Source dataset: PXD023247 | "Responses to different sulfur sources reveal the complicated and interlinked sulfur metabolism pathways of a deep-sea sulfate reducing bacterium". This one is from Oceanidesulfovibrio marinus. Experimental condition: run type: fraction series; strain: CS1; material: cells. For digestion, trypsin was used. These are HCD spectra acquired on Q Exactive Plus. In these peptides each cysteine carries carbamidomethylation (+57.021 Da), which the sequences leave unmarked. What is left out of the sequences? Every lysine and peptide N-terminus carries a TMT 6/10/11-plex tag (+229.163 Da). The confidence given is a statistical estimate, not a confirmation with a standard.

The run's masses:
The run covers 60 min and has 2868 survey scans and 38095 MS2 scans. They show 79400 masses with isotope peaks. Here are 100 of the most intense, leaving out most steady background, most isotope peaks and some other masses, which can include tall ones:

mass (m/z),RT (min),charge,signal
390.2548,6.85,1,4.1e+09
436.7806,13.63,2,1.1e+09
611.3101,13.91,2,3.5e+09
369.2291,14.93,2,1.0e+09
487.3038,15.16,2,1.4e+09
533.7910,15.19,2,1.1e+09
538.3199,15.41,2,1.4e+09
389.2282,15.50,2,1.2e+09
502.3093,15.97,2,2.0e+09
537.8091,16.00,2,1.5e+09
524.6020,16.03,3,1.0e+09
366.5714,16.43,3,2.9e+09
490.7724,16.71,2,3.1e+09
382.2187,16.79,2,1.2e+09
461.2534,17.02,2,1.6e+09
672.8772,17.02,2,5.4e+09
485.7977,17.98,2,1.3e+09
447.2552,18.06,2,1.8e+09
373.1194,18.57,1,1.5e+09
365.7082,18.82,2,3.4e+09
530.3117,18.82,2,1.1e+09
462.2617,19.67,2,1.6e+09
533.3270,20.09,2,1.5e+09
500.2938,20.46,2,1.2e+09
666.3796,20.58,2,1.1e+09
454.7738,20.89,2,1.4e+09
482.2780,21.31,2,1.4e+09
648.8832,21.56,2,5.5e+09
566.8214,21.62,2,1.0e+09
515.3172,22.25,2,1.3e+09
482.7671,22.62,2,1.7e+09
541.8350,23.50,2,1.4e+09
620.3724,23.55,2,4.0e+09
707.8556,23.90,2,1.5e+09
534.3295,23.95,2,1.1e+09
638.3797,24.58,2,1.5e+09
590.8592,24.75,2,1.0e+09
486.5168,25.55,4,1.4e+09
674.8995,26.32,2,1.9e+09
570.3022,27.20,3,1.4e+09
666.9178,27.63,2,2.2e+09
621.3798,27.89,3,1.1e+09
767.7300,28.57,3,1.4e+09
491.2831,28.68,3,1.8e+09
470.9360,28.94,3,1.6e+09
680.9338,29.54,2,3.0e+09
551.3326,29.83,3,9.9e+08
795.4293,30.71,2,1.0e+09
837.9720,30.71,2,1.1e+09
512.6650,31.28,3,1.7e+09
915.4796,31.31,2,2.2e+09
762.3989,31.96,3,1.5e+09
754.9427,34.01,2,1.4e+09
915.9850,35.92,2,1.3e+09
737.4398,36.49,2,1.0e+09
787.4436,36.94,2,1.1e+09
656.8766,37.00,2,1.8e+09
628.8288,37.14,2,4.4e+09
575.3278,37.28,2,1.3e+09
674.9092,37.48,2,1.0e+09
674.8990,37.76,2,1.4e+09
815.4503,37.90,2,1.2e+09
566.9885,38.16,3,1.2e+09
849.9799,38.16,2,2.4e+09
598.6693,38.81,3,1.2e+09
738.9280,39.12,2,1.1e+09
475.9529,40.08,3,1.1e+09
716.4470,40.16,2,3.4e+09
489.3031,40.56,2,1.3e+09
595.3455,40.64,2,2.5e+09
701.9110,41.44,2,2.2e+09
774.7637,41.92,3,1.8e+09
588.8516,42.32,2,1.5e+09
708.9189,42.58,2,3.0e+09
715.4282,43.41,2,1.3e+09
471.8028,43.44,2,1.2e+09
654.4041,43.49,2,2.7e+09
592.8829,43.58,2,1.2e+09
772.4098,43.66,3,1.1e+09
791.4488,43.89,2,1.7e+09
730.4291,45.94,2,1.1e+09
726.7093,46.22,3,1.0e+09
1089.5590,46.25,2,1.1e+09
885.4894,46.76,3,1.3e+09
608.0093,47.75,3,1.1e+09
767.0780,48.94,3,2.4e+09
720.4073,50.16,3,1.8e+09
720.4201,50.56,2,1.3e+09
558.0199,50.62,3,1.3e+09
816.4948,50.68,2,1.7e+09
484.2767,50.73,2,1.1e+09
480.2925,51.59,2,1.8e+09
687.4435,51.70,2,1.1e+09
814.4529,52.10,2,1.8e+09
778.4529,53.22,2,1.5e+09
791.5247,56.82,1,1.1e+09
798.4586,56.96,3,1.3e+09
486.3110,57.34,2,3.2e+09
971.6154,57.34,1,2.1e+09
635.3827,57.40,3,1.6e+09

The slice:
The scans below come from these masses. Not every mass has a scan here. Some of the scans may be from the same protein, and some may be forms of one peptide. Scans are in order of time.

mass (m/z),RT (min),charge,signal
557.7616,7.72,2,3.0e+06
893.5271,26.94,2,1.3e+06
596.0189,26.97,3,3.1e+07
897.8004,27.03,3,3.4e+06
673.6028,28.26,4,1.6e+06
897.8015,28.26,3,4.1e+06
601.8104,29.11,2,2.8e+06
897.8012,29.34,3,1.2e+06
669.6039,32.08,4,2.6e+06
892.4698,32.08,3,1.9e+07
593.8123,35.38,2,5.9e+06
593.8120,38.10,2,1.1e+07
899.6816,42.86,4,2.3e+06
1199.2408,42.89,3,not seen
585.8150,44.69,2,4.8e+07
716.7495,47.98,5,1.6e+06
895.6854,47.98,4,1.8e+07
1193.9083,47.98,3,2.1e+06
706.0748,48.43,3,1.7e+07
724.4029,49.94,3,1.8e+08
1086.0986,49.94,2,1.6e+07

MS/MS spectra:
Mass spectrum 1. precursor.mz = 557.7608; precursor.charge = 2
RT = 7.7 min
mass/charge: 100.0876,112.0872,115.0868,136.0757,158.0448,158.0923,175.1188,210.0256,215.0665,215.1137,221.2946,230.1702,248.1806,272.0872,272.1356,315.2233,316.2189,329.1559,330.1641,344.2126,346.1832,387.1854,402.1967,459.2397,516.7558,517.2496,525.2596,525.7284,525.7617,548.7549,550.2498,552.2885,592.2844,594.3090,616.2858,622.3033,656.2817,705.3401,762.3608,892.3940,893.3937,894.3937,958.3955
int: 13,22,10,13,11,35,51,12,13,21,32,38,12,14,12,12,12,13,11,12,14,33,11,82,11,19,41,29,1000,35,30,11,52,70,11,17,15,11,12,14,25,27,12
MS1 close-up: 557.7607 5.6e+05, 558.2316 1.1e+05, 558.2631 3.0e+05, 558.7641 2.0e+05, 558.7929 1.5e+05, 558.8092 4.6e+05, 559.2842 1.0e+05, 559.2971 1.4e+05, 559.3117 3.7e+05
ID: NDYM[Oxidation]GGGR (high, 99%)
Protein: Phosphoribosylformylglycinamidine synthase subunit PurL (purL, A0ABX6NF98)
Peak assignments: 112.0872 imm R-NH3, 136.0757 imm Y, 158.0923 y1-NH3+, 175.1188 y1+, 215.1137 y2-NH3+, 230.1702 whole tag, 272.1356 y3-NH3+, 316.2189 a1+, 329.1559 y4-NH3+, 344.2126 b1+, 346.1832 y4+, 459.2397 b2+, 525.7617 prec-CH4SO++, 548.7549 prec-H2O++, 592.2844 y6-CH4SO+, 594.3090 a3+, 622.3033 b3+, 656.2817 y6+, 705.3401 b4-CH4SO+, 762.3608 b5-CH4SO+

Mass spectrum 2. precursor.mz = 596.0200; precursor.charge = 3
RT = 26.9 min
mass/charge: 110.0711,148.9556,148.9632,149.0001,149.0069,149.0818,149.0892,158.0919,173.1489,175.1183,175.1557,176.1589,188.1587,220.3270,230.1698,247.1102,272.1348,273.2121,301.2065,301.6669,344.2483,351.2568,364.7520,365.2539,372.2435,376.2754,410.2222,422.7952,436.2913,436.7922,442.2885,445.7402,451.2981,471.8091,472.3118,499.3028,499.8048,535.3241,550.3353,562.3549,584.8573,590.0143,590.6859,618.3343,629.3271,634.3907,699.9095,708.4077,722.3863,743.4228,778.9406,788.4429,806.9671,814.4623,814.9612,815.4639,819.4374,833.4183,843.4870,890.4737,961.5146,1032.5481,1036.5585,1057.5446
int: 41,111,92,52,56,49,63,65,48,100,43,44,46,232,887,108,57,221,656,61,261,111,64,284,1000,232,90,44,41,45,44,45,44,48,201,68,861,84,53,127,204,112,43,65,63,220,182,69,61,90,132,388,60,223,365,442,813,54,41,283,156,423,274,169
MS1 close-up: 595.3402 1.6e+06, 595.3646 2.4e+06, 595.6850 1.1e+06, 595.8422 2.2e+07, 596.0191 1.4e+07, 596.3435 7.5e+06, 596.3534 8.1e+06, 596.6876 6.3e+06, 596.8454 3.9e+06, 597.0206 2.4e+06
ID: AAKPGDAVVMVGGR (high, 99%)
Protein: Phosphoribosylformylglycinamidine synthase subunit PurL (purL, A0ABX6NF98)
Peak assignments: 158.0919 y1-NH3+, 175.1183 y1+, 230.1698 whole tag, 272.1348 y3-NH3+, 273.2121 a1+, 301.2065 b1+, 344.2483 a2+, 365.2539 b3++, 372.2435 b2+, 442.2885 b5++, 499.8048 b6++, 535.3241 b7++, 584.8573 b8++, 590.0143 prec-H2O+++, 618.3343 y6+, 634.3907 b9++, 699.9095 b10++, 743.4228 y13++, 788.4429 y8+, 1057.5446 y11+

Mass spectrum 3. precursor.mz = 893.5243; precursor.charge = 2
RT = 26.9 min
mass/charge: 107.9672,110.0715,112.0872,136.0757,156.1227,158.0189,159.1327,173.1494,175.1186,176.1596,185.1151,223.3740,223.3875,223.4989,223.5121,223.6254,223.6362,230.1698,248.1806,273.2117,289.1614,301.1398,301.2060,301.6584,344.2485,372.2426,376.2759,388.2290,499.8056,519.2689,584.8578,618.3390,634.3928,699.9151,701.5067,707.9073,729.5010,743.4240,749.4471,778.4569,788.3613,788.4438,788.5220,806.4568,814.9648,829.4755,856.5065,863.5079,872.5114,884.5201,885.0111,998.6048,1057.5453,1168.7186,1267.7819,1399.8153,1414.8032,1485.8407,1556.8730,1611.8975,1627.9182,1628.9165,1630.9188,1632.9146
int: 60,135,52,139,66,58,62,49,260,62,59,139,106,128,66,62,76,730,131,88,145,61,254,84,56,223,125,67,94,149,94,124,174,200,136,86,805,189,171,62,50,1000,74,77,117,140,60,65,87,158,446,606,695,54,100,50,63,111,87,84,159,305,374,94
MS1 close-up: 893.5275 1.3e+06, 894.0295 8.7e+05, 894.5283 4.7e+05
The same neutral mass as scan 2, in a different charge state and at about the same time. The peaks in common include scan 2's b8++, b9++, b10++, y1+, y6+, y8+, y11+ and y13++.
ID: AAKPGDAVVMVGGR (high, 99%)
Protein: Phosphoribosylformylglycinamidine synthase subunit PurL (purL, A0ABX6NF98)
Peak assignments: 112.0872 imm R-NH3, 175.1186 y1+, 230.1698 whole tag, 273.2117 a1+, 289.1614 y3+, 301.2060 b1+, 344.2485 a2+, 372.2426 b2+, 388.2290 y4+, 519.2689 y5+, 584.8578 b8++, 618.3390 y6+, 634.3928 b9++, 699.9151 b10++, 701.5067 a3+, 707.9073 y12++, 729.5010 b3+, 743.4240 y13++, 749.4471 b11++, 788.4438 y8+, 884.5201 prec-H2O++, 885.0111 prec-NH3++, 998.6048 b6+, 1057.5453 y11+, 1168.7186 b8+, 1267.7819 b9+, 1414.8032 y12+, 1485.8407 y13+

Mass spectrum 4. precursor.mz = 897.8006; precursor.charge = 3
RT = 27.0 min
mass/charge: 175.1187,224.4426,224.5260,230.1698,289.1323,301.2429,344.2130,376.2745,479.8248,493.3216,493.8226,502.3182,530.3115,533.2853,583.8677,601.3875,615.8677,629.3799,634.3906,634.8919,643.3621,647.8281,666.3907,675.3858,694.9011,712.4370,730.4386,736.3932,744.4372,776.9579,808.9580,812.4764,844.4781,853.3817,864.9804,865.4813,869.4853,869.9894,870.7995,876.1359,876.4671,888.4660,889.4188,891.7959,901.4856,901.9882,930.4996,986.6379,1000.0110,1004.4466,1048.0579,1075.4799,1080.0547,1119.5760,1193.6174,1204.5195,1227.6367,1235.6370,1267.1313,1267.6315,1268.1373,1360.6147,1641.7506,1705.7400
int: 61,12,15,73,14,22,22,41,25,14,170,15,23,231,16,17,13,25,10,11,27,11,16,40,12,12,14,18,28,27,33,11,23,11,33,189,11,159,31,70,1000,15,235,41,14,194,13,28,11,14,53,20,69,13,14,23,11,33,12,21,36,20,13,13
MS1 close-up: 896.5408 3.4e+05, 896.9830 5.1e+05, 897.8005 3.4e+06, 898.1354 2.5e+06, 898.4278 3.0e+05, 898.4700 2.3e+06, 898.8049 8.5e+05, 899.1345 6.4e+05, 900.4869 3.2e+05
ID: GGSVVKPM[Oxidation]TGVEADGPSDAGVMR (high, 98%)
Protein: Phosphoribosylformylglycinamidine synthase subunit PurL (purL, A0ABX6NF98)
Peak assignments: 175.1187 y1+, 230.1698 whole tag, 289.1323 y2-NH3+, 344.2130 b2+, 493.8226 b6++, 502.3182 a4+, 530.3115 b4+, 533.2853 y5+, 601.3875 a5+, 615.8677 b8++, 629.3799 b5+, 666.3907 b9++, 694.9011 b10++, 744.4372 b11++, 808.9580 b12++, 844.4781 b13++, 853.3817 y17++, 876.4671 prec-CH4SO+++, 889.4188 y9+, 891.7959 prec-H2O+++, 901.9882 b14++, 930.4996 b15++, 986.6379 b6+, 1004.4466 y10+, 1075.4799 y11+, 1080.0547 b18++, 1193.6174 b21++, 1204.5195 y12+, 1360.6147 y14+, 1641.7506 y17-CH4SO+, 1705.7400 y17+

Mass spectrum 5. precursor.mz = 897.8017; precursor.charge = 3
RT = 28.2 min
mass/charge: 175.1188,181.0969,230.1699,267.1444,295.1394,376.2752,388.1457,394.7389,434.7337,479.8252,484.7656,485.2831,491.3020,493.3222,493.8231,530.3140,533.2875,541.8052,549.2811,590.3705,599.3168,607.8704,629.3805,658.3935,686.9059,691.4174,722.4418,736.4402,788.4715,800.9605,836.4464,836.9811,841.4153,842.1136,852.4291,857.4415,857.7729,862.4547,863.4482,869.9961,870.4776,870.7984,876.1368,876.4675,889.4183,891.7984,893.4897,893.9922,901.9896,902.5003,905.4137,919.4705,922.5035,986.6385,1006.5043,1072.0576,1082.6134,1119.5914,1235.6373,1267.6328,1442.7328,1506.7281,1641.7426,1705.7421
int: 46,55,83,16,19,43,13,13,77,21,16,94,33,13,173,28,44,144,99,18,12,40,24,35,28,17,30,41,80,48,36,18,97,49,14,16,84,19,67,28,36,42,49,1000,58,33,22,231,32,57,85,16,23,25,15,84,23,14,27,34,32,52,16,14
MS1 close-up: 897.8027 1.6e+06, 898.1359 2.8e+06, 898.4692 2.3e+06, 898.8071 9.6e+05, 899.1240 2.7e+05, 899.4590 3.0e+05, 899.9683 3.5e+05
The same precursor as scan 4. A modification may sit on another residue here, which would move the fragments between the two sites. Shared peaks include that scan's b4+, b5+, b6+, b6++, y1+ and y17+.
ID: GGSVVKPMTGVEADGPSDAGVM[Oxidation]R (high, 99%)
Protein: Phosphoribosylformylglycinamidine synthase subunit PurL (purL, A0ABX6NF98)
Peak assignments: 175.1188 y1+, 230.1699 whole tag, 485.2831 y5-CH4SO+, 493.8231 b6++, 530.3140 b4+, 549.2811 y5+, 607.8704 b8++, 629.3805 b5+, 658.3935 b9++, 686.9059 b10++, 736.4402 b11++, 800.9605 b12++, 841.4153 y9-CH4SO+, 876.4675 prec-CH4SO+++, 891.7984 prec-H2O+++, 893.9922 b14++, 905.4137 y9+, 922.5035 b15++, 986.6385 b6+, 1072.0576 b18++, 1641.7426 y17-CH4SO+, 1705.7421 y17+

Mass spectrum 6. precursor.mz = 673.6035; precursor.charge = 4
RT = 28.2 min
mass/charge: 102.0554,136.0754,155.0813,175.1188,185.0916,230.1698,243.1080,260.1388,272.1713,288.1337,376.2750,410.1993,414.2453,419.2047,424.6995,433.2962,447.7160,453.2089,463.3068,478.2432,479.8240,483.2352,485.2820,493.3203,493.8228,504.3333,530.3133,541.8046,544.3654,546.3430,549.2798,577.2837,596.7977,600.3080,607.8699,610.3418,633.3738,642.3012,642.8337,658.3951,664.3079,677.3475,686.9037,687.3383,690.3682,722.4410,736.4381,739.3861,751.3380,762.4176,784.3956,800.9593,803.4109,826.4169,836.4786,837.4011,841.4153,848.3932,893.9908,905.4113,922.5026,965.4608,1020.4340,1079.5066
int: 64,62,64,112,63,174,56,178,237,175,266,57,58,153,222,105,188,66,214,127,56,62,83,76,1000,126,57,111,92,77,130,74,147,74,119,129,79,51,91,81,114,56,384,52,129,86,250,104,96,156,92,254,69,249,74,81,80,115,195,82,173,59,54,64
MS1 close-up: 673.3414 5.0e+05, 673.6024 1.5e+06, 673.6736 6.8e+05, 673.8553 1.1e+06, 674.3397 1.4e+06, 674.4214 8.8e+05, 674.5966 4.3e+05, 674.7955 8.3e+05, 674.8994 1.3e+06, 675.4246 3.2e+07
The same neutral mass as scan 5, at another charge and at about the same time. Recurring here: scan 5's b10++, b11++, b12++, b14++, b15++, y1+, y5+ and y9+.
ID: GGSVVKPMTGVEADGPSDAGVM[Oxidation]R (high, 99%)
Protein: Phosphoribosylformylglycinamidine synthase subunit PurL (purL, A0ABX6NF98)
Peak assignments: 102.0554 imm E, 155.0813 int(GP), 175.1188 y1+, 185.0916 int(PS), 230.1698 whole tag, 414.2453 y4-CH4SO+, 424.6995 y8++, 453.2089 y9++, 478.2432 y4+, 485.2820 y5-CH4SO+, 493.8228 b6++, 530.3133 b4+, 549.2798 y5+, 600.3080 y6-CH4SO+, 607.8699 b8++, 658.3951 b9++, 664.3079 y6+, 686.9037 b10++, 687.3383 y7-CH4SO+, 736.4381 b11++, 751.3380 y7+, 784.3956 y8-CH4SO+, 800.9593 b12++, 836.4786 b13++, 841.4153 y9-CH4SO+, 848.3932 y8+, 893.9908 b14++, 905.4113 y9+, 922.5026 b15++, 1020.4340 y10+

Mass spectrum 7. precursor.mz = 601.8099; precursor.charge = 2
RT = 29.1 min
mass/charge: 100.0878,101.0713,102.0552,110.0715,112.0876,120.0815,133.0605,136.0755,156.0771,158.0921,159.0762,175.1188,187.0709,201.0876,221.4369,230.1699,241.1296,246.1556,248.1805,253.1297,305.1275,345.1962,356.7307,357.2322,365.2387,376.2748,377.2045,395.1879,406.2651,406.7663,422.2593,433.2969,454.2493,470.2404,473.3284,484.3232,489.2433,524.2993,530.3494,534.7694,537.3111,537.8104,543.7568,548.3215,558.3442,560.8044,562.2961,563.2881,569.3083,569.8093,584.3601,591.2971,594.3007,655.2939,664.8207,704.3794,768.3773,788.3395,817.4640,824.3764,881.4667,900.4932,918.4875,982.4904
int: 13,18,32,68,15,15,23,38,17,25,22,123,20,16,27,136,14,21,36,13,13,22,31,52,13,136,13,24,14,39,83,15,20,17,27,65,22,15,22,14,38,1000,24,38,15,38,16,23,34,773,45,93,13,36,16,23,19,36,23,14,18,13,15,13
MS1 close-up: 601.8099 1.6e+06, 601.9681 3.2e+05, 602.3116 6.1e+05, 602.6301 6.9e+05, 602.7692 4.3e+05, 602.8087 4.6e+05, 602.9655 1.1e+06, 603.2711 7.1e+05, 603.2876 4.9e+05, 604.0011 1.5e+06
ID: M[Oxidation]YDLLM[Oxidation]R (fairly high, 90%)
Protein: Phosphoribosylformylglycinamidine synthase subunit PurL (purL, A0ABX6NF98)
Peak assignments: 112.0876 imm R-NH3, 136.0755 imm Y, 158.0921 y1-NH3+, 175.1188 y1+, 230.1699 whole tag, 305.1275 y2-NH3+, 377.2045 b1+, 484.3232 y4-CH4SO+, 548.3215 y4+, 569.8093 prec-CH4SO++, 591.2971 b3-CH4SO+, 655.2939 b3+, 704.3794 b4-CH4SO+, 768.3773 b4+, 817.4640 b5-CH4SO+, 881.4667 b5+

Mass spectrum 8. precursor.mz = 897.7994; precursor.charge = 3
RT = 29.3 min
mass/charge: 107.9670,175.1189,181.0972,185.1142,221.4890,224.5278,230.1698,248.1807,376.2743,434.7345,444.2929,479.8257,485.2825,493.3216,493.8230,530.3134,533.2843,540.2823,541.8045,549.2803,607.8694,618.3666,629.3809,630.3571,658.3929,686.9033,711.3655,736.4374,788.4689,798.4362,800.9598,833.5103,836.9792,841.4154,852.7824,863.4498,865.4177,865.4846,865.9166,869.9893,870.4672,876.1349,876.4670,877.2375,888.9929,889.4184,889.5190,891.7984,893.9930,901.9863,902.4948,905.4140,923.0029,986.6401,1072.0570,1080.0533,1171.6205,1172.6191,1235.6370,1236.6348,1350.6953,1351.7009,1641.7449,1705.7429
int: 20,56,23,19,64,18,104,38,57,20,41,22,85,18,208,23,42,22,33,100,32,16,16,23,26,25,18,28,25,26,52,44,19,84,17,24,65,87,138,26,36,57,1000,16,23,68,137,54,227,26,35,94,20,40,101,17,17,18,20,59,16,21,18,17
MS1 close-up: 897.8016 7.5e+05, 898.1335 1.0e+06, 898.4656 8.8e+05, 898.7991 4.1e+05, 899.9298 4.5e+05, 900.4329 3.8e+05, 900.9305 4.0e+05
Same precursor as scan 4, but 2 min later. A modification may sit on another residue here, which would move the fragments between the two sites. The peaks in common include scan 4's b4+, b5+, b6+, b6++, y1+ and y17+.
ID: GGSVVKPMTGVEADGPSDAGVM[Oxidation]R (high, 98%)
Protein: Phosphoribosylformylglycinamidine synthase subunit PurL (purL, A0ABX6NF98)
Peak assignments: 175.1189 y1+, 230.1698 whole tag, 485.2825 y5-CH4SO+, 493.8230 b6++, 530.3134 b4+, 549.2803 y5+, 607.8694 b8++, 629.3809 b5+, 658.3929 b9++, 686.9033 b10++, 736.4374 b11++, 800.9598 b12++, 841.4154 y9-CH4SO+, 876.4670 prec-CH4SO+++, 891.7984 prec-H2O+++, 893.9930 b14++, 905.4140 y9+, 986.6401 b6+, 1072.0570 b18++, 1641.7449 y17-CH4SO+, 1705.7429 y17+

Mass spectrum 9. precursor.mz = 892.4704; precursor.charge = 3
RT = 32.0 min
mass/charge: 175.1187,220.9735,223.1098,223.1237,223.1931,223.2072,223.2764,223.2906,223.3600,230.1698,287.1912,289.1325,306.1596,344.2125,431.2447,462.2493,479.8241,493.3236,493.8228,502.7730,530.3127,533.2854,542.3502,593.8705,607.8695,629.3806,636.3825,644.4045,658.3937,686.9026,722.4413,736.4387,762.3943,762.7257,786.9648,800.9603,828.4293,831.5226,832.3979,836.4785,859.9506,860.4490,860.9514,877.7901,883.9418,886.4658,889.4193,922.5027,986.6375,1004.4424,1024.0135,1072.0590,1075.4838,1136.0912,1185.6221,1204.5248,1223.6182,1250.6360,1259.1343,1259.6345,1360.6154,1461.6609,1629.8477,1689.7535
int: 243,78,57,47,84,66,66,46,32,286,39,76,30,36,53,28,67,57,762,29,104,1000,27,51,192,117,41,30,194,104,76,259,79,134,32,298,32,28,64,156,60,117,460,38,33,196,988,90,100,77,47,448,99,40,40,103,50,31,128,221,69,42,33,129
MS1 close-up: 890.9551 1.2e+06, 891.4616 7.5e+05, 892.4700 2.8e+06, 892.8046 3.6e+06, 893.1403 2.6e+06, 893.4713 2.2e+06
Compared with scan 8, this peptide measures about 15.99 Da lighter. Recurring here: that scan's b6++, b8++, b9++, b10++, b11++, b12++, b18++ and y1+. Shifted by that mass: that scan's y5+ to 533.2854, y9+ to 889.4193, y17+ to 1689.7535.
ID: GGSVVKPMTGVEADGPSDAGVMR (high, 99%)
Protein: Phosphoribosylformylglycinamidine synthase subunit PurL (purL, A0ABX6NF98)
Peak assignments: 175.1187 y1+, 230.1698 whole tag, 287.1912 b1+, 289.1325 y2-NH3+, 306.1596 y2+, 344.2125 b2+, 431.2447 b3+, 462.2493 y4+, 493.8228 b6++, 530.3127 b4+, 533.2854 y5+, 542.3502 b7++, 607.8695 b8++, 629.3806 b5+, 658.3937 b9++, 686.9026 b10++, 736.4387 b11++, 800.9603 b12++, 832.3979 y8+, 836.4785 b13++, 886.4658 prec-H2O+++, 889.4193 y9+, 922.5027 b15++, 986.6375 b6+, 1004.4424 y10+, 1024.0135 y18++, 1072.0590 b18++, 1075.4838 y11+, 1136.0912 b20++, 1185.6221 b21++, 1204.5248 y12+, 1360.6154 y14+, 1461.6609 y15+, 1689.7535 y17+

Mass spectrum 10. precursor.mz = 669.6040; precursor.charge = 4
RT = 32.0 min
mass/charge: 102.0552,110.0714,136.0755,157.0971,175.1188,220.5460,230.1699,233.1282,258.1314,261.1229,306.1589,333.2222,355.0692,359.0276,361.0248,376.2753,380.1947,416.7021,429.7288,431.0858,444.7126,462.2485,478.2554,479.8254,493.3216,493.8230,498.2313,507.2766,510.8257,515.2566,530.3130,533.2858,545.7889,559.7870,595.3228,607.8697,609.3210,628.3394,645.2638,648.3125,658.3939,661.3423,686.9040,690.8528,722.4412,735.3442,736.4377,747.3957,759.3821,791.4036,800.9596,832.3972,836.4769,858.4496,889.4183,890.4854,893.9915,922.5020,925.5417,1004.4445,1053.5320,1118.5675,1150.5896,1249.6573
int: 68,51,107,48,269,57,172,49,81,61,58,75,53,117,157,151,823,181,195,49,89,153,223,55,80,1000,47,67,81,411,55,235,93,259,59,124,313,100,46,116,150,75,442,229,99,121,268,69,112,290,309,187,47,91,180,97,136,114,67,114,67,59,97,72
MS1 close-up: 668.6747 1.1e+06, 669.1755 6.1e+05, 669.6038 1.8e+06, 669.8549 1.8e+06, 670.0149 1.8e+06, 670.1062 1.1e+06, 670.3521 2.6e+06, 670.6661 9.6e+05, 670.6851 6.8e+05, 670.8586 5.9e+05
Same neutral mass as scan 9, at another charge and at about the same time. The peaks in common include that scan's b15++, y1+, y2+, y4+, y5+, y8+, y9+ and y10+.
ID: GGSVVKPMTGVEADGPSDAGVMR (high, 99%)
Protein: Phosphoribosylformylglycinamidine synthase subunit PurL (purL, A0ABX6NF98)
Peak assignments: 102.0552 imm E, 157.0971 int(GV), 175.1188 y1+, 230.1699 whole tag, 306.1589 y2+, 416.7021 y8++, 462.2485 y4+, 493.8230 b6++, 530.3130 b4+, 533.2858 y5+, 607.8697 b8++, 648.3125 y6+, 658.3939 b9++, 686.9040 b10++, 735.3442 y7+, 736.4377 b11++, 800.9596 b12++, 832.3972 y8+, 836.4769 b13++, 889.4183 y9+, 893.9915 b14++, 922.5020 b15++, 1004.4445 y10+

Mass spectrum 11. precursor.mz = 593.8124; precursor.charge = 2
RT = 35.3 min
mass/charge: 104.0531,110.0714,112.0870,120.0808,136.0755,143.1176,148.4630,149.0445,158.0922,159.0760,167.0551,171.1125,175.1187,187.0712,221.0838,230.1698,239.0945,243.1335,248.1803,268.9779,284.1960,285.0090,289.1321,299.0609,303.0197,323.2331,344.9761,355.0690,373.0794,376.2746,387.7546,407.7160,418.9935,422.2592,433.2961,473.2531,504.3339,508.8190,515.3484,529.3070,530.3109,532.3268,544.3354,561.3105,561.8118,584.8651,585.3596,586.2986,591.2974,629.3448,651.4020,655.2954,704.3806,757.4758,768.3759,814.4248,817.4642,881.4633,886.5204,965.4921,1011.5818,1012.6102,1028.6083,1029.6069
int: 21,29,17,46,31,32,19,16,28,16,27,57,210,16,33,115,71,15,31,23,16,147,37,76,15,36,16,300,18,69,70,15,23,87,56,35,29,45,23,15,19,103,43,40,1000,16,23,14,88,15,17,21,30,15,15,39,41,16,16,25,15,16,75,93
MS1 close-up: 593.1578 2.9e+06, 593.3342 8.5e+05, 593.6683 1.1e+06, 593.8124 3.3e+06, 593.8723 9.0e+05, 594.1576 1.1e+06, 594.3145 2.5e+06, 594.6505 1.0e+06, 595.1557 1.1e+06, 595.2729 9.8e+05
Relative to scan 7, the neutral mass is about 15.99 Da lighter. Shared peaks include that scan's b3+, b4+, b5+ and y1+. Moved by the same mass: that scan's y4+ to 532.3268.
ID: M[Oxidation]YDLLMR (fairly high, 90%)
Protein: Phosphoribosylformylglycinamidine synthase subunit PurL (purL, A0ABX6NF98)
Peak assignments: 104.0531 imm M, 112.0870 imm R-NH3, 136.0755 imm Y, 158.0922 y1-NH3+, 175.1187 y1+, 230.1698 whole tag, 289.1321 y2-NH3+, 532.3268 y4+, 561.8118 prec-CH4SO++, 591.2974 b3-CH4SO+, 629.3448 y5-H2O+, 655.2954 b3+, 704.3806 b4-CH4SO+, 768.3759 b4+, 817.4642 b5-CH4SO+, 881.4633 b5+

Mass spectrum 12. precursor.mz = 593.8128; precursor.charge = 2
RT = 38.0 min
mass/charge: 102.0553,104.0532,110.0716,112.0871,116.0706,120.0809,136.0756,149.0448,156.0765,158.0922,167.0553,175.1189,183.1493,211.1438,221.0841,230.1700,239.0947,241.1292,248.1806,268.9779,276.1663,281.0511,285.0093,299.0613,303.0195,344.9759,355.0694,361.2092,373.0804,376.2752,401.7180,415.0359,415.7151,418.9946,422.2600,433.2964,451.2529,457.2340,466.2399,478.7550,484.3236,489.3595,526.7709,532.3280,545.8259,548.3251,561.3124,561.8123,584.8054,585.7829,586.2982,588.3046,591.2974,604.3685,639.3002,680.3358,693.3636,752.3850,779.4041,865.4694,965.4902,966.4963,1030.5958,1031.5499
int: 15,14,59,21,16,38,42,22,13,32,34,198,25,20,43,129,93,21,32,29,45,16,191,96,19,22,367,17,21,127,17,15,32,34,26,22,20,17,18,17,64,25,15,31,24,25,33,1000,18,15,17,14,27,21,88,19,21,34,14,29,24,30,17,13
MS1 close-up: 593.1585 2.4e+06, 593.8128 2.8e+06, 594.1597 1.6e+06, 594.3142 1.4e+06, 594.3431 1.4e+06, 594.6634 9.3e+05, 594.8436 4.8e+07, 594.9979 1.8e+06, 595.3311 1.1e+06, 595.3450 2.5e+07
Against scan 7, this peptide measures about 15.99 Da lighter. The peaks in common include that scan's y1+ and y4+. Shifted by that mass: scan 7's b1+ to 361.2092, b3+ to 639.3002, b4+ to 752.3850, b5+ to 865.4694.
ID: MYDLLM[Oxidation]R (fairly high, 90%)
Protein: Phosphoribosylformylglycinamidine synthase subunit PurL (purL, A0ABX6NF98)
Peak assignments: 104.0532 imm M, 112.0871 imm R-NH3, 136.0756 imm Y, 158.0922 y1-NH3+, 175.1189 y1+, 230.1700 whole tag, 361.2092 b1+, 484.3236 y4-CH4SO+, 548.3251 y4+, 561.8123 prec-CH4SO++, 584.8054 prec-H2O++, 639.3002 b3+, 752.3850 b4+, 865.4694 b5+

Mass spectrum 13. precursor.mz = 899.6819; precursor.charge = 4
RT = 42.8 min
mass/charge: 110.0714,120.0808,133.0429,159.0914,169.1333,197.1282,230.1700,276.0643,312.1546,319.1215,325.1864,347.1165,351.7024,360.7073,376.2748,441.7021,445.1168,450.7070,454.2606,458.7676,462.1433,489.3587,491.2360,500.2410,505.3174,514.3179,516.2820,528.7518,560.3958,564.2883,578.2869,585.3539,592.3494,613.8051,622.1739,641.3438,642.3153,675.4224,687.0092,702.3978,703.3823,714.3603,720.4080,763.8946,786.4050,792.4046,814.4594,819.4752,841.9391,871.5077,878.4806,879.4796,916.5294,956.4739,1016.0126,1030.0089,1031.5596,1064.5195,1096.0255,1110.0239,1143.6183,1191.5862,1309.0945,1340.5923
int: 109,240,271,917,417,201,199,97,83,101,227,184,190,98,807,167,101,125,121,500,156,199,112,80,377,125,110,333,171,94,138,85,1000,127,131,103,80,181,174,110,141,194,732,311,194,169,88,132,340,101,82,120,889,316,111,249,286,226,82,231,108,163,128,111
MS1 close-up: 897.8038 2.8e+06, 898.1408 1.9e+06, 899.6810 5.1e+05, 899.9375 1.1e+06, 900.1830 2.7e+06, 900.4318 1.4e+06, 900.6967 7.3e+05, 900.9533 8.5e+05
ID: NAVATGATIDHM[Oxidation]VGVDNFCWCDPVQSEK (high, 99%)
Protein: Phosphoribosylformylglycinamidine synthase subunit PurL (purL, A0ABX6NF98)
Peak assignments: 110.0714 imm H, 120.0808 imm F, 133.0429 imm C(cam), 159.0914 imm W, 169.1333 int(PV-CO), 197.1282 int(PV), 230.1700 whole tag, 276.0643 int(CD), 312.1546 int(DPV), 319.1215 int(CW-CO), 325.1864 int(PVQ), 347.1165 int(CW), 351.7024 y4-H2O++, 360.7073 y4++, 376.2748 y1+, 458.7676 y6++, 462.1433 int(WCD), 505.3174 y2+, 514.3179 b3+, 516.2820 y7++, 585.3539 b4+, 592.3494 y3+, 622.1739 int(CWCD), 702.3978 y4-H2O+, 703.3823 y4-NH3+, 714.3603 b12++, 720.4080 y4+, 763.8946 b13++, 792.4046 b14++, 814.4594 b7+, 819.4752 y5+, 841.9391 b15++, 916.5294 y6+, 956.4739 b17++, 1030.0089 b18++, 1031.5596 y7+, 1110.0239 b19++, 1143.6183 b10+, 1191.5862 y8+, 1340.5923 b22++

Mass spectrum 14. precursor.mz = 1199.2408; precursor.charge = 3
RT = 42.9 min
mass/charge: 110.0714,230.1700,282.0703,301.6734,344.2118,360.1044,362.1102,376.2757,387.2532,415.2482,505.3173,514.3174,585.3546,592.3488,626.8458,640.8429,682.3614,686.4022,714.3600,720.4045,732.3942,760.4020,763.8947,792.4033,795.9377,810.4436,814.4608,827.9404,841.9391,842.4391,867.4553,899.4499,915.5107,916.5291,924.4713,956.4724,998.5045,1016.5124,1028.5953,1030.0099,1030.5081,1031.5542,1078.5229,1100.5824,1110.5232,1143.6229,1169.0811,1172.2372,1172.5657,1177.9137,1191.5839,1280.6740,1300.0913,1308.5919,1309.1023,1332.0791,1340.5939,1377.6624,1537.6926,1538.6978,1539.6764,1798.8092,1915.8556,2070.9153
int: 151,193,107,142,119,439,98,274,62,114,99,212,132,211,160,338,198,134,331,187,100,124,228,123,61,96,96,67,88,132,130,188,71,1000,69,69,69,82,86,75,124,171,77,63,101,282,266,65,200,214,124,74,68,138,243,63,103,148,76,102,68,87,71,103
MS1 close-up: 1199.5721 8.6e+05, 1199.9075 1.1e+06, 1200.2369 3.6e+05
Same neutral mass as scan 13, in a different charge state and at about the same time. Recurring here: that scan's b22++, y1+, y2+, y3+, y4+, y6+, y7+ and y8+.
ID: NAVATGATIDHM[Oxidation]VGVDNFCWCDPVQSEK (high, 99%)
Protein: Phosphoribosylformylglycinamidine synthase subunit PurL (purL, A0ABX6NF98)
Peak assignments: 110.0714 imm H, 230.1700 whole tag, 344.2118 b1+, 376.2757 y1+, 387.2532 a2+, 415.2482 b2+, 505.3173 y2+, 514.3174 b3+, 585.3546 b4+, 592.3488 y3+, 640.8429 b11++, 686.4022 b5+, 714.3600 b12++, 720.4045 y4+, 763.8947 b13++, 792.4033 b14++, 814.4608 b7+, 841.9391 b15++, 842.4391 b15++ isotope, 899.4499 b16++, 915.5107 b8+, 916.5291 y6+, 956.4724 b17++, 1028.5953 b9+, 1030.0099 b18++, 1030.5081 b18++ isotope, 1031.5542 y7+, 1143.6229 b10+, 1191.5839 y8+, 1280.6740 b11+, 1332.0791 b22-NH3++, 1340.5939 b22++, 1377.6624 y9+, 1537.6926 y10+, 1538.6978 y10+ isotope, 1798.8092 y12+

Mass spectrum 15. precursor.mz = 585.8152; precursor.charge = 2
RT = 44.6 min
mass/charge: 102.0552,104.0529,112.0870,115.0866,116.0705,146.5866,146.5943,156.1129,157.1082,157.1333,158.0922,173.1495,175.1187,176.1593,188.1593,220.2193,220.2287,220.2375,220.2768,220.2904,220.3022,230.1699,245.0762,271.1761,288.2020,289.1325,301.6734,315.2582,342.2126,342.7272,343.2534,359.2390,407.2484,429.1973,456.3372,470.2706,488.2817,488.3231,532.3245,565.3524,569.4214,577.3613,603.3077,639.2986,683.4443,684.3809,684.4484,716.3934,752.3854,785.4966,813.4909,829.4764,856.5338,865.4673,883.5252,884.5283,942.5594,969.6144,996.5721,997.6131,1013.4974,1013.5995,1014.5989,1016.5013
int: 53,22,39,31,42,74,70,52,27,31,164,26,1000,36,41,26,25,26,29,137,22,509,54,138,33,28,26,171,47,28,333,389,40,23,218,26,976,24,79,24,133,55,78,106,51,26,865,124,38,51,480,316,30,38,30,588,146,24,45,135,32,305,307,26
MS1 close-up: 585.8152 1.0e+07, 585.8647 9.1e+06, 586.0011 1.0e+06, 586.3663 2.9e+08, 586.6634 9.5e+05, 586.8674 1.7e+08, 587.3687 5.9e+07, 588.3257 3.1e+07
Relative to scan 11, the neutral mass is about 15.99 Da lighter. The peaks in common include scan 11's y1+ and y4+. Shifted by that mass: that scan's b3+ to 639.2986, b4+ to 752.3854, b5+ to 865.4673.
ID: MYDLLMR (fairly high, 85%)
Protein: Phosphoribosylformylglycinamidine synthase subunit PurL (purL, A0ABX6NF98)
Peak assignments: 104.0529 imm M, 112.0870 imm R-NH3, 157.1082 y1-H2O+, 158.0922 y1-NH3+, 175.1187 y1+, 230.1699 whole tag, 289.1325 y2-NH3+, 532.3245 y4+, 639.2986 b3+, 752.3854 b4+, 865.4673 b5+
Probably mixed in: LLLDEAIR, 2+, precursor 586.37. Ions: 288.2020 y2+, 359.2390 y3+, 456.3372 b2+, 488.2817 y4+, 569.4214 b3+, 603.3077 y5+, 684.4484 b4+, 716.3934 y6+, 813.4909 b5+, 829.4764 y7+, 884.5283 b6+, 997.6131 b7+

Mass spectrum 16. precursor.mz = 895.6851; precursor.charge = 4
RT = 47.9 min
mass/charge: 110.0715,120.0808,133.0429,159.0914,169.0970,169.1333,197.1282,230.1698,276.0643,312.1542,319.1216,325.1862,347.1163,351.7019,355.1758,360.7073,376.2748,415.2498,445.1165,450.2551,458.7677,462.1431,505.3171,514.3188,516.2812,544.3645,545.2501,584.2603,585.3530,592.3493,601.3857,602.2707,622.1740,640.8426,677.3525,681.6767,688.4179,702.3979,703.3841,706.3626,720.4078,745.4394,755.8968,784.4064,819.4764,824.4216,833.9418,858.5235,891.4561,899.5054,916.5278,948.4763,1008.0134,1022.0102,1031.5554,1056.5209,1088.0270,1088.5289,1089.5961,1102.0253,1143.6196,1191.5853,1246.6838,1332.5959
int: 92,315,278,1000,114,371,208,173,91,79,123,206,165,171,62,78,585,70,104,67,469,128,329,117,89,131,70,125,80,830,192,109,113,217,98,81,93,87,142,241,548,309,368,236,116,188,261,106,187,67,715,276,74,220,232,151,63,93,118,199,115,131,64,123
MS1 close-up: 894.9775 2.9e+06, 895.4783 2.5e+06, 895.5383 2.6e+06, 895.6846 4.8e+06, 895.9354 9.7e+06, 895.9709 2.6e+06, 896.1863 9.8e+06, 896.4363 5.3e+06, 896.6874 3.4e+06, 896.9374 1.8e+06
Against scan 13, this peptide measures about 15.99 Da lighter. The peaks in common include scan 13's y4+, y4++, y5+, y6+, y6++, y7+, y7++ and y8+. Shifted by that mass, divided by the ion's charge: scan 13's b12++ to 706.3626, b13++ to 755.8968, b14++ to 784.4064, b15++ to 833.9418, b17++ to 948.4763.
ID: NAVATGATIDHMVGVDNFCWCDPVQSEK (high, 99%)
Protein: Phosphoribosylformylglycinamidine synthase subunit PurL (purL, A0ABX6NF98)
Peak assignments: 110.0715 imm H, 120.0808 imm F, 133.0429 imm C(cam), 159.0914 imm W, 169.1333 int(PV-CO), 197.1282 int(PV), 230.1698 whole tag, 276.0643 int(CD), 312.1542 int(DPV), 319.1216 int(CW-CO), 325.1862 int(PVQ), 347.1163 int(CW), 351.7019 y4-H2O++, 360.7073 y4++, 376.2748 y1+, 415.2498 b2+, 450.2551 y6-NH3++, 458.7677 y6++, 462.1431 int(WCD), 505.3171 y2+, 514.3188 b3+, 516.2812 y7++, 585.3530 b4+, 592.3493 y3+, 622.1740 int(CWCD), 640.8426 b11++, 702.3979 y4-H2O+, 703.3841 y4-NH3+, 706.3626 b12++, 720.4078 y4+, 755.8968 b13++, 784.4064 b14++, 819.4764 y5+, 833.9418 b15++, 891.4561 b16++, 899.5054 y6-NH3+, 916.5278 y6+, 948.4763 b17++, 1022.0102 b18++, 1031.5554 y7+, 1102.0253 b19++, 1143.6196 b10+, 1191.5853 y8+, 1332.5959 b22++

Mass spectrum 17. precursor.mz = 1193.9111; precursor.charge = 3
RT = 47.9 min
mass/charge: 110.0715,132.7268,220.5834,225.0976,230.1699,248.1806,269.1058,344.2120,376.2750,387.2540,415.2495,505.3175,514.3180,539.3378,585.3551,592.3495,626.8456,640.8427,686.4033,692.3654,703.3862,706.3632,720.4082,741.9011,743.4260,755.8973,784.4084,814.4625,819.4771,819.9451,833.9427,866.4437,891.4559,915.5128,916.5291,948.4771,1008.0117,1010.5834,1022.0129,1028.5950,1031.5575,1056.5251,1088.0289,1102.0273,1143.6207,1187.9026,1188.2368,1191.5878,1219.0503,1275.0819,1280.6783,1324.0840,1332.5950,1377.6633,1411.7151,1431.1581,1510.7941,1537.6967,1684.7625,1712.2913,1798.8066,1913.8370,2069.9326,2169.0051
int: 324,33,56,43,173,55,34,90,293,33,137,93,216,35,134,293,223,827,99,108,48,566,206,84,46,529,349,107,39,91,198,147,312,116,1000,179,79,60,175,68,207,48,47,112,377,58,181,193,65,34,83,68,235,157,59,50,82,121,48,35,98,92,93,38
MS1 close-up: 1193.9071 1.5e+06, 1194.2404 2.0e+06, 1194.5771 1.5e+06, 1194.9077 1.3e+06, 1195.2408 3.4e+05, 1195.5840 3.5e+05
Same neutral mass as scan 16, at another charge and at about the same time. Recurring here: that scan's y1+, y2+, y3+, y4+, y5+, y6+, y7+ and y8+.
ID: NAVATGATIDHMVGVDNFCWCDPVQSEK (high, 99%)
Protein: Phosphoribosylformylglycinamidine synthase subunit PurL (purL, A0ABX6NF98)
Peak assignments: 110.0715 imm H, 230.1699 whole tag, 269.1058 int(HM), 344.2120 b1+, 376.2750 y1+, 387.2540 a2+, 415.2495 b2+, 505.3175 y2+, 514.3180 b3+, 585.3551 b4+, 592.3495 y3+, 640.8427 b11++, 686.4033 b5+, 703.3862 y4-NH3+, 706.3632 b12++, 720.4082 y4+, 743.4260 b6+, 755.8973 b13++, 784.4084 b14++, 814.4625 b7+, 819.4771 y5+, 833.9427 b15++, 891.4559 b16++, 915.5128 b8+, 916.5291 y6+, 948.4771 b17++, 1010.5834 b9-H2O+, 1022.0129 b18++, 1028.5950 b9+, 1031.5575 y7+, 1102.0273 b19++, 1143.6207 b10+, 1187.9026 prec-H2O+++, 1188.2368 prec-NH3+++, 1191.5878 y8+, 1219.0503 y18++, 1275.0819 b21++, 1280.6783 b11+, 1324.0840 b22-NH3++, 1332.5950 b22++, 1377.6633 y9+, 1411.7151 b12+, 1510.7941 b13+, 1537.6967 y10+, 1684.7625 y11+, 1798.8066 y12+, 1913.8370 y13+, 2069.9326 y15+, 2169.0051 y16+

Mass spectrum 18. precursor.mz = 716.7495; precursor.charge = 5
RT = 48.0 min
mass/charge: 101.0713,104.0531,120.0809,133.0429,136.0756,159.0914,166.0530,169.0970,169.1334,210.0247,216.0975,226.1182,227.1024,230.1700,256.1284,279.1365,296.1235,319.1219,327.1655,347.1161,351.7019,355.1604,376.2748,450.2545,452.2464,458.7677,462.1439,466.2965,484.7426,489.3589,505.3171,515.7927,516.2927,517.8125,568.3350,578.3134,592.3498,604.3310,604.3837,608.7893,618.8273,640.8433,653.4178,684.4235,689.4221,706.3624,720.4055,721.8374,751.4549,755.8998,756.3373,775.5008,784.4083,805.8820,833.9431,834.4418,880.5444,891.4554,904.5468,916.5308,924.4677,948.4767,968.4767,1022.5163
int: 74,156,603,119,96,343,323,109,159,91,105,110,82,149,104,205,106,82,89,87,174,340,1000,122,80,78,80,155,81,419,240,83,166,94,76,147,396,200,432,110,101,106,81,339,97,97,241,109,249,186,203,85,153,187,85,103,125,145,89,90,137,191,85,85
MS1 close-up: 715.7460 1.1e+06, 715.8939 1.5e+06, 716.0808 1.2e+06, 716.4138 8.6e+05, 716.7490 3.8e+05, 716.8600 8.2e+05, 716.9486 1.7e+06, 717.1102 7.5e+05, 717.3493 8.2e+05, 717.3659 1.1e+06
The same neutral mass as scan 16, at another charge and at about the same time. The peaks in common include scan 16's b16++, b17++, y1+, y2+, y3+, y4+, y6+ and y6++.
ID: NAVATGATIDHMVGVDNFCWCDPVQSEK (fairly high, 90%)
Protein: Phosphoribosylformylglycinamidine synthase subunit PurL (purL, A0ABX6NF98)
Peak assignments: 101.0713 imm Q, 104.0531 imm M, 120.0809 imm F, 133.0429 imm C(cam), 159.0914 imm W, 216.0975 int(QS), 230.1700 whole tag, 319.1219 int(CW-CO), 347.1161 int(CW), 351.7019 y4-H2O++, 376.2748 y1+, 450.2545 y6-NH3++, 458.7677 y6++, 462.1439 int(WCD), 505.3171 y2+, 592.3498 y3+, 640.8433 b11++, 706.3624 b12++, 720.4055 y4+, 755.8998 b13++, 784.4083 b14++, 833.9431 b15++, 834.4418 b15++ isotope, 891.4554 b16++, 916.5308 y6+, 948.4767 b17++

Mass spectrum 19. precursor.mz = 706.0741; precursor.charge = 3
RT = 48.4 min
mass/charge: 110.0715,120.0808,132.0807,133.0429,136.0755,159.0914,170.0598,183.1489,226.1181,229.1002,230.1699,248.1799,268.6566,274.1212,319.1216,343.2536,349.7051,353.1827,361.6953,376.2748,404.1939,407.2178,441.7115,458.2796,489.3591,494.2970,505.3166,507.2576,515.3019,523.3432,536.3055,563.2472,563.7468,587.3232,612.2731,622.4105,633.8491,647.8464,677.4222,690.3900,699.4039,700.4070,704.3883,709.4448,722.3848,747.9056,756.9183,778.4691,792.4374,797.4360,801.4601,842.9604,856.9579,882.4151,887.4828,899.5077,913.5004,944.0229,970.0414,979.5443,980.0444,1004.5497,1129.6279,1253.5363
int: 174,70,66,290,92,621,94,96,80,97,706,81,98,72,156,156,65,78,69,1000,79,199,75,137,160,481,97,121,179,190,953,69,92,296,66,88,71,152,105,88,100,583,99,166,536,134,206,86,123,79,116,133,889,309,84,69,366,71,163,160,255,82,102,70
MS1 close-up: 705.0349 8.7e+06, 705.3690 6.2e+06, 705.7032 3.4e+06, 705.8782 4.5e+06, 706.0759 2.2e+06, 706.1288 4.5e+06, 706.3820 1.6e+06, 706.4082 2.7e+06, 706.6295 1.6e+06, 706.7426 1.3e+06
ID: LGDKDFCLSVFK (high, 99%)
Protein: Phosphoribosylformylglycinamidine synthase subunit PurL (purL, A0ABX6NF98)
Peak assignments: 120.0808 imm F, 133.0429 imm C(cam), 230.1699 whole tag, 343.2536 b1+, 376.2748 y1+, 494.2970 b5++, 515.3019 b3+, 523.3432 y2+, 622.4105 y3+, 647.8464 b7++, 704.3883 b8++, 709.4448 y4+, 747.9056 b9++, 797.4360 b10++, 801.4601 y9++, 887.4828 y11++, 1129.6279 y7+

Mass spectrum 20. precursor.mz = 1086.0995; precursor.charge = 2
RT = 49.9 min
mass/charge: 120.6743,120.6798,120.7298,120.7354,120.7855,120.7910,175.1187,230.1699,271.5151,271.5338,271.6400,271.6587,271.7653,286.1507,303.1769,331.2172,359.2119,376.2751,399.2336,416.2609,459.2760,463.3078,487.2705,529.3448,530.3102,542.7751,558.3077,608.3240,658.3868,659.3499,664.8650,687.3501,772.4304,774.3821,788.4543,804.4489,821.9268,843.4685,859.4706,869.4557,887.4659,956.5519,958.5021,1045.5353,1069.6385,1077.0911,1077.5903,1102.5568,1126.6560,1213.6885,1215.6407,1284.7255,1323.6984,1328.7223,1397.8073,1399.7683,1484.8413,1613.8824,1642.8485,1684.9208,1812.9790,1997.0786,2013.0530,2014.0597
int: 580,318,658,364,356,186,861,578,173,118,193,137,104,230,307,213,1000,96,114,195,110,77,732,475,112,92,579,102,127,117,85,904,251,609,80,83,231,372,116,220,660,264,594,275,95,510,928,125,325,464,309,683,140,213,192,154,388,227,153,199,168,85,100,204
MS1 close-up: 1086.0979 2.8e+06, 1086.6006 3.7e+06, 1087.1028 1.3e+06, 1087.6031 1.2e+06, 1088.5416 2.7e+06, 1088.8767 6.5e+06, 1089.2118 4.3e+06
ID: EQAESIASGLLANELIQR (high, 99%)
Protein: Phosphoribosylformylglycinamidine synthase subunit PurL (purL, A0ABX6NF98)
Peak assignments: 175.1187 y1+, 230.1699 whole tag, 286.1507 y2-NH3+, 303.1769 y2+, 331.2172 a1+, 359.2119 b1+, 399.2336 y3-NH3+, 416.2609 y3+, 459.2760 a2+, 487.2705 b2+, 529.3448 y4+, 530.3102 a3+, 558.3077 b3+, 658.3868 y5+, 687.3501 b4+, 772.4304 y6+, 774.3821 b5+, 843.4685 y7+, 859.4706 a6+, 869.4557 b6-H2O+, 887.4659 b6+, 956.5519 y8+, 958.5021 b7+, 1045.5353 b8+, 1069.6385 y9+, 1077.0911 prec-H2O++, 1077.5903 prec-NH3++, 1102.5568 b9+, 1126.6560 y10+, 1213.6885 y11+, 1215.6407 b10+, 1284.7255 y12+, 1328.7223 b11+, 1397.8073 y13+, 1399.7683 b12+, 1484.8413 y14+, 1613.8824 y15+, 1642.8485 b14+, 1684.9208 y16+, 1812.9790 y17+, 1997.0786 b17+

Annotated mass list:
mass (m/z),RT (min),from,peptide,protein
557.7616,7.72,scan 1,NDYM[Oxidation]GGGR,purL
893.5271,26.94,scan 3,AAKPGDAVVMVGGR,purL
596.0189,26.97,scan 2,AAKPGDAVVMVGGR,purL
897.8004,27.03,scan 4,GGSVVKPM[Oxidation]TGVEADGPSDAGVMR,purL
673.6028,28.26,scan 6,GGSVVKPMTGVEADGPSDAGVM[Oxidation]R,purL
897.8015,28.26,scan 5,GGSVVKPMTGVEADGPSDAGVM[Oxidation]R,purL
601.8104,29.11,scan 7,M[Oxidation]YDLLM[Oxidation]R,purL
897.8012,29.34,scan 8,GGSVVKPMTGVEADGPSDAGVM[Oxidation]R,purL
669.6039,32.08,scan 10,GGSVVKPMTGVEADGPSDAGVMR,purL
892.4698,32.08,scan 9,GGSVVKPMTGVEADGPSDAGVMR,purL
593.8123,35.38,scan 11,M[Oxidation]YDLLMR,purL
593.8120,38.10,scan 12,MYDLLM[Oxidation]R,purL
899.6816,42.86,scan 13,NAVATGATIDHM[Oxidation]VGVDNFCWCDPVQSEK,purL
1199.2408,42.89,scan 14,NAVATGATIDHM[Oxidation]VGVDNFCWCDPVQSEK,purL
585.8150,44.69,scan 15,MYDLLMR,purL
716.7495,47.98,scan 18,NAVATGATIDHMVGVDNFCWCDPVQSEK,purL
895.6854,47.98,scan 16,NAVATGATIDHMVGVDNFCWCDPVQSEK,purL
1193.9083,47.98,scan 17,NAVATGATIDHMVGVDNFCWCDPVQSEK,purL
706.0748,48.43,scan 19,LGDKDFCLSVFK,purL
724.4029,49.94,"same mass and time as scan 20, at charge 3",EQAESIASGLLANELIQR,purL
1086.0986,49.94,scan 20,EQAESIASGLLANELIQR,purL

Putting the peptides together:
- Scans 1, 2, 3, 4, 5, 6, 7, 8, 9, 10, 11, 12, 13, 14, 15, 16, 17, 18, 19 and 20: 7 peptides of Phosphoribosylformylglycinamidine synthase subunit PurL (purL, A0ABX6NF98). These scans cover residues 133-150, 291-302, 440-453, 489-495, 668-690, 728-755 and 793-800 of its 1000 residues.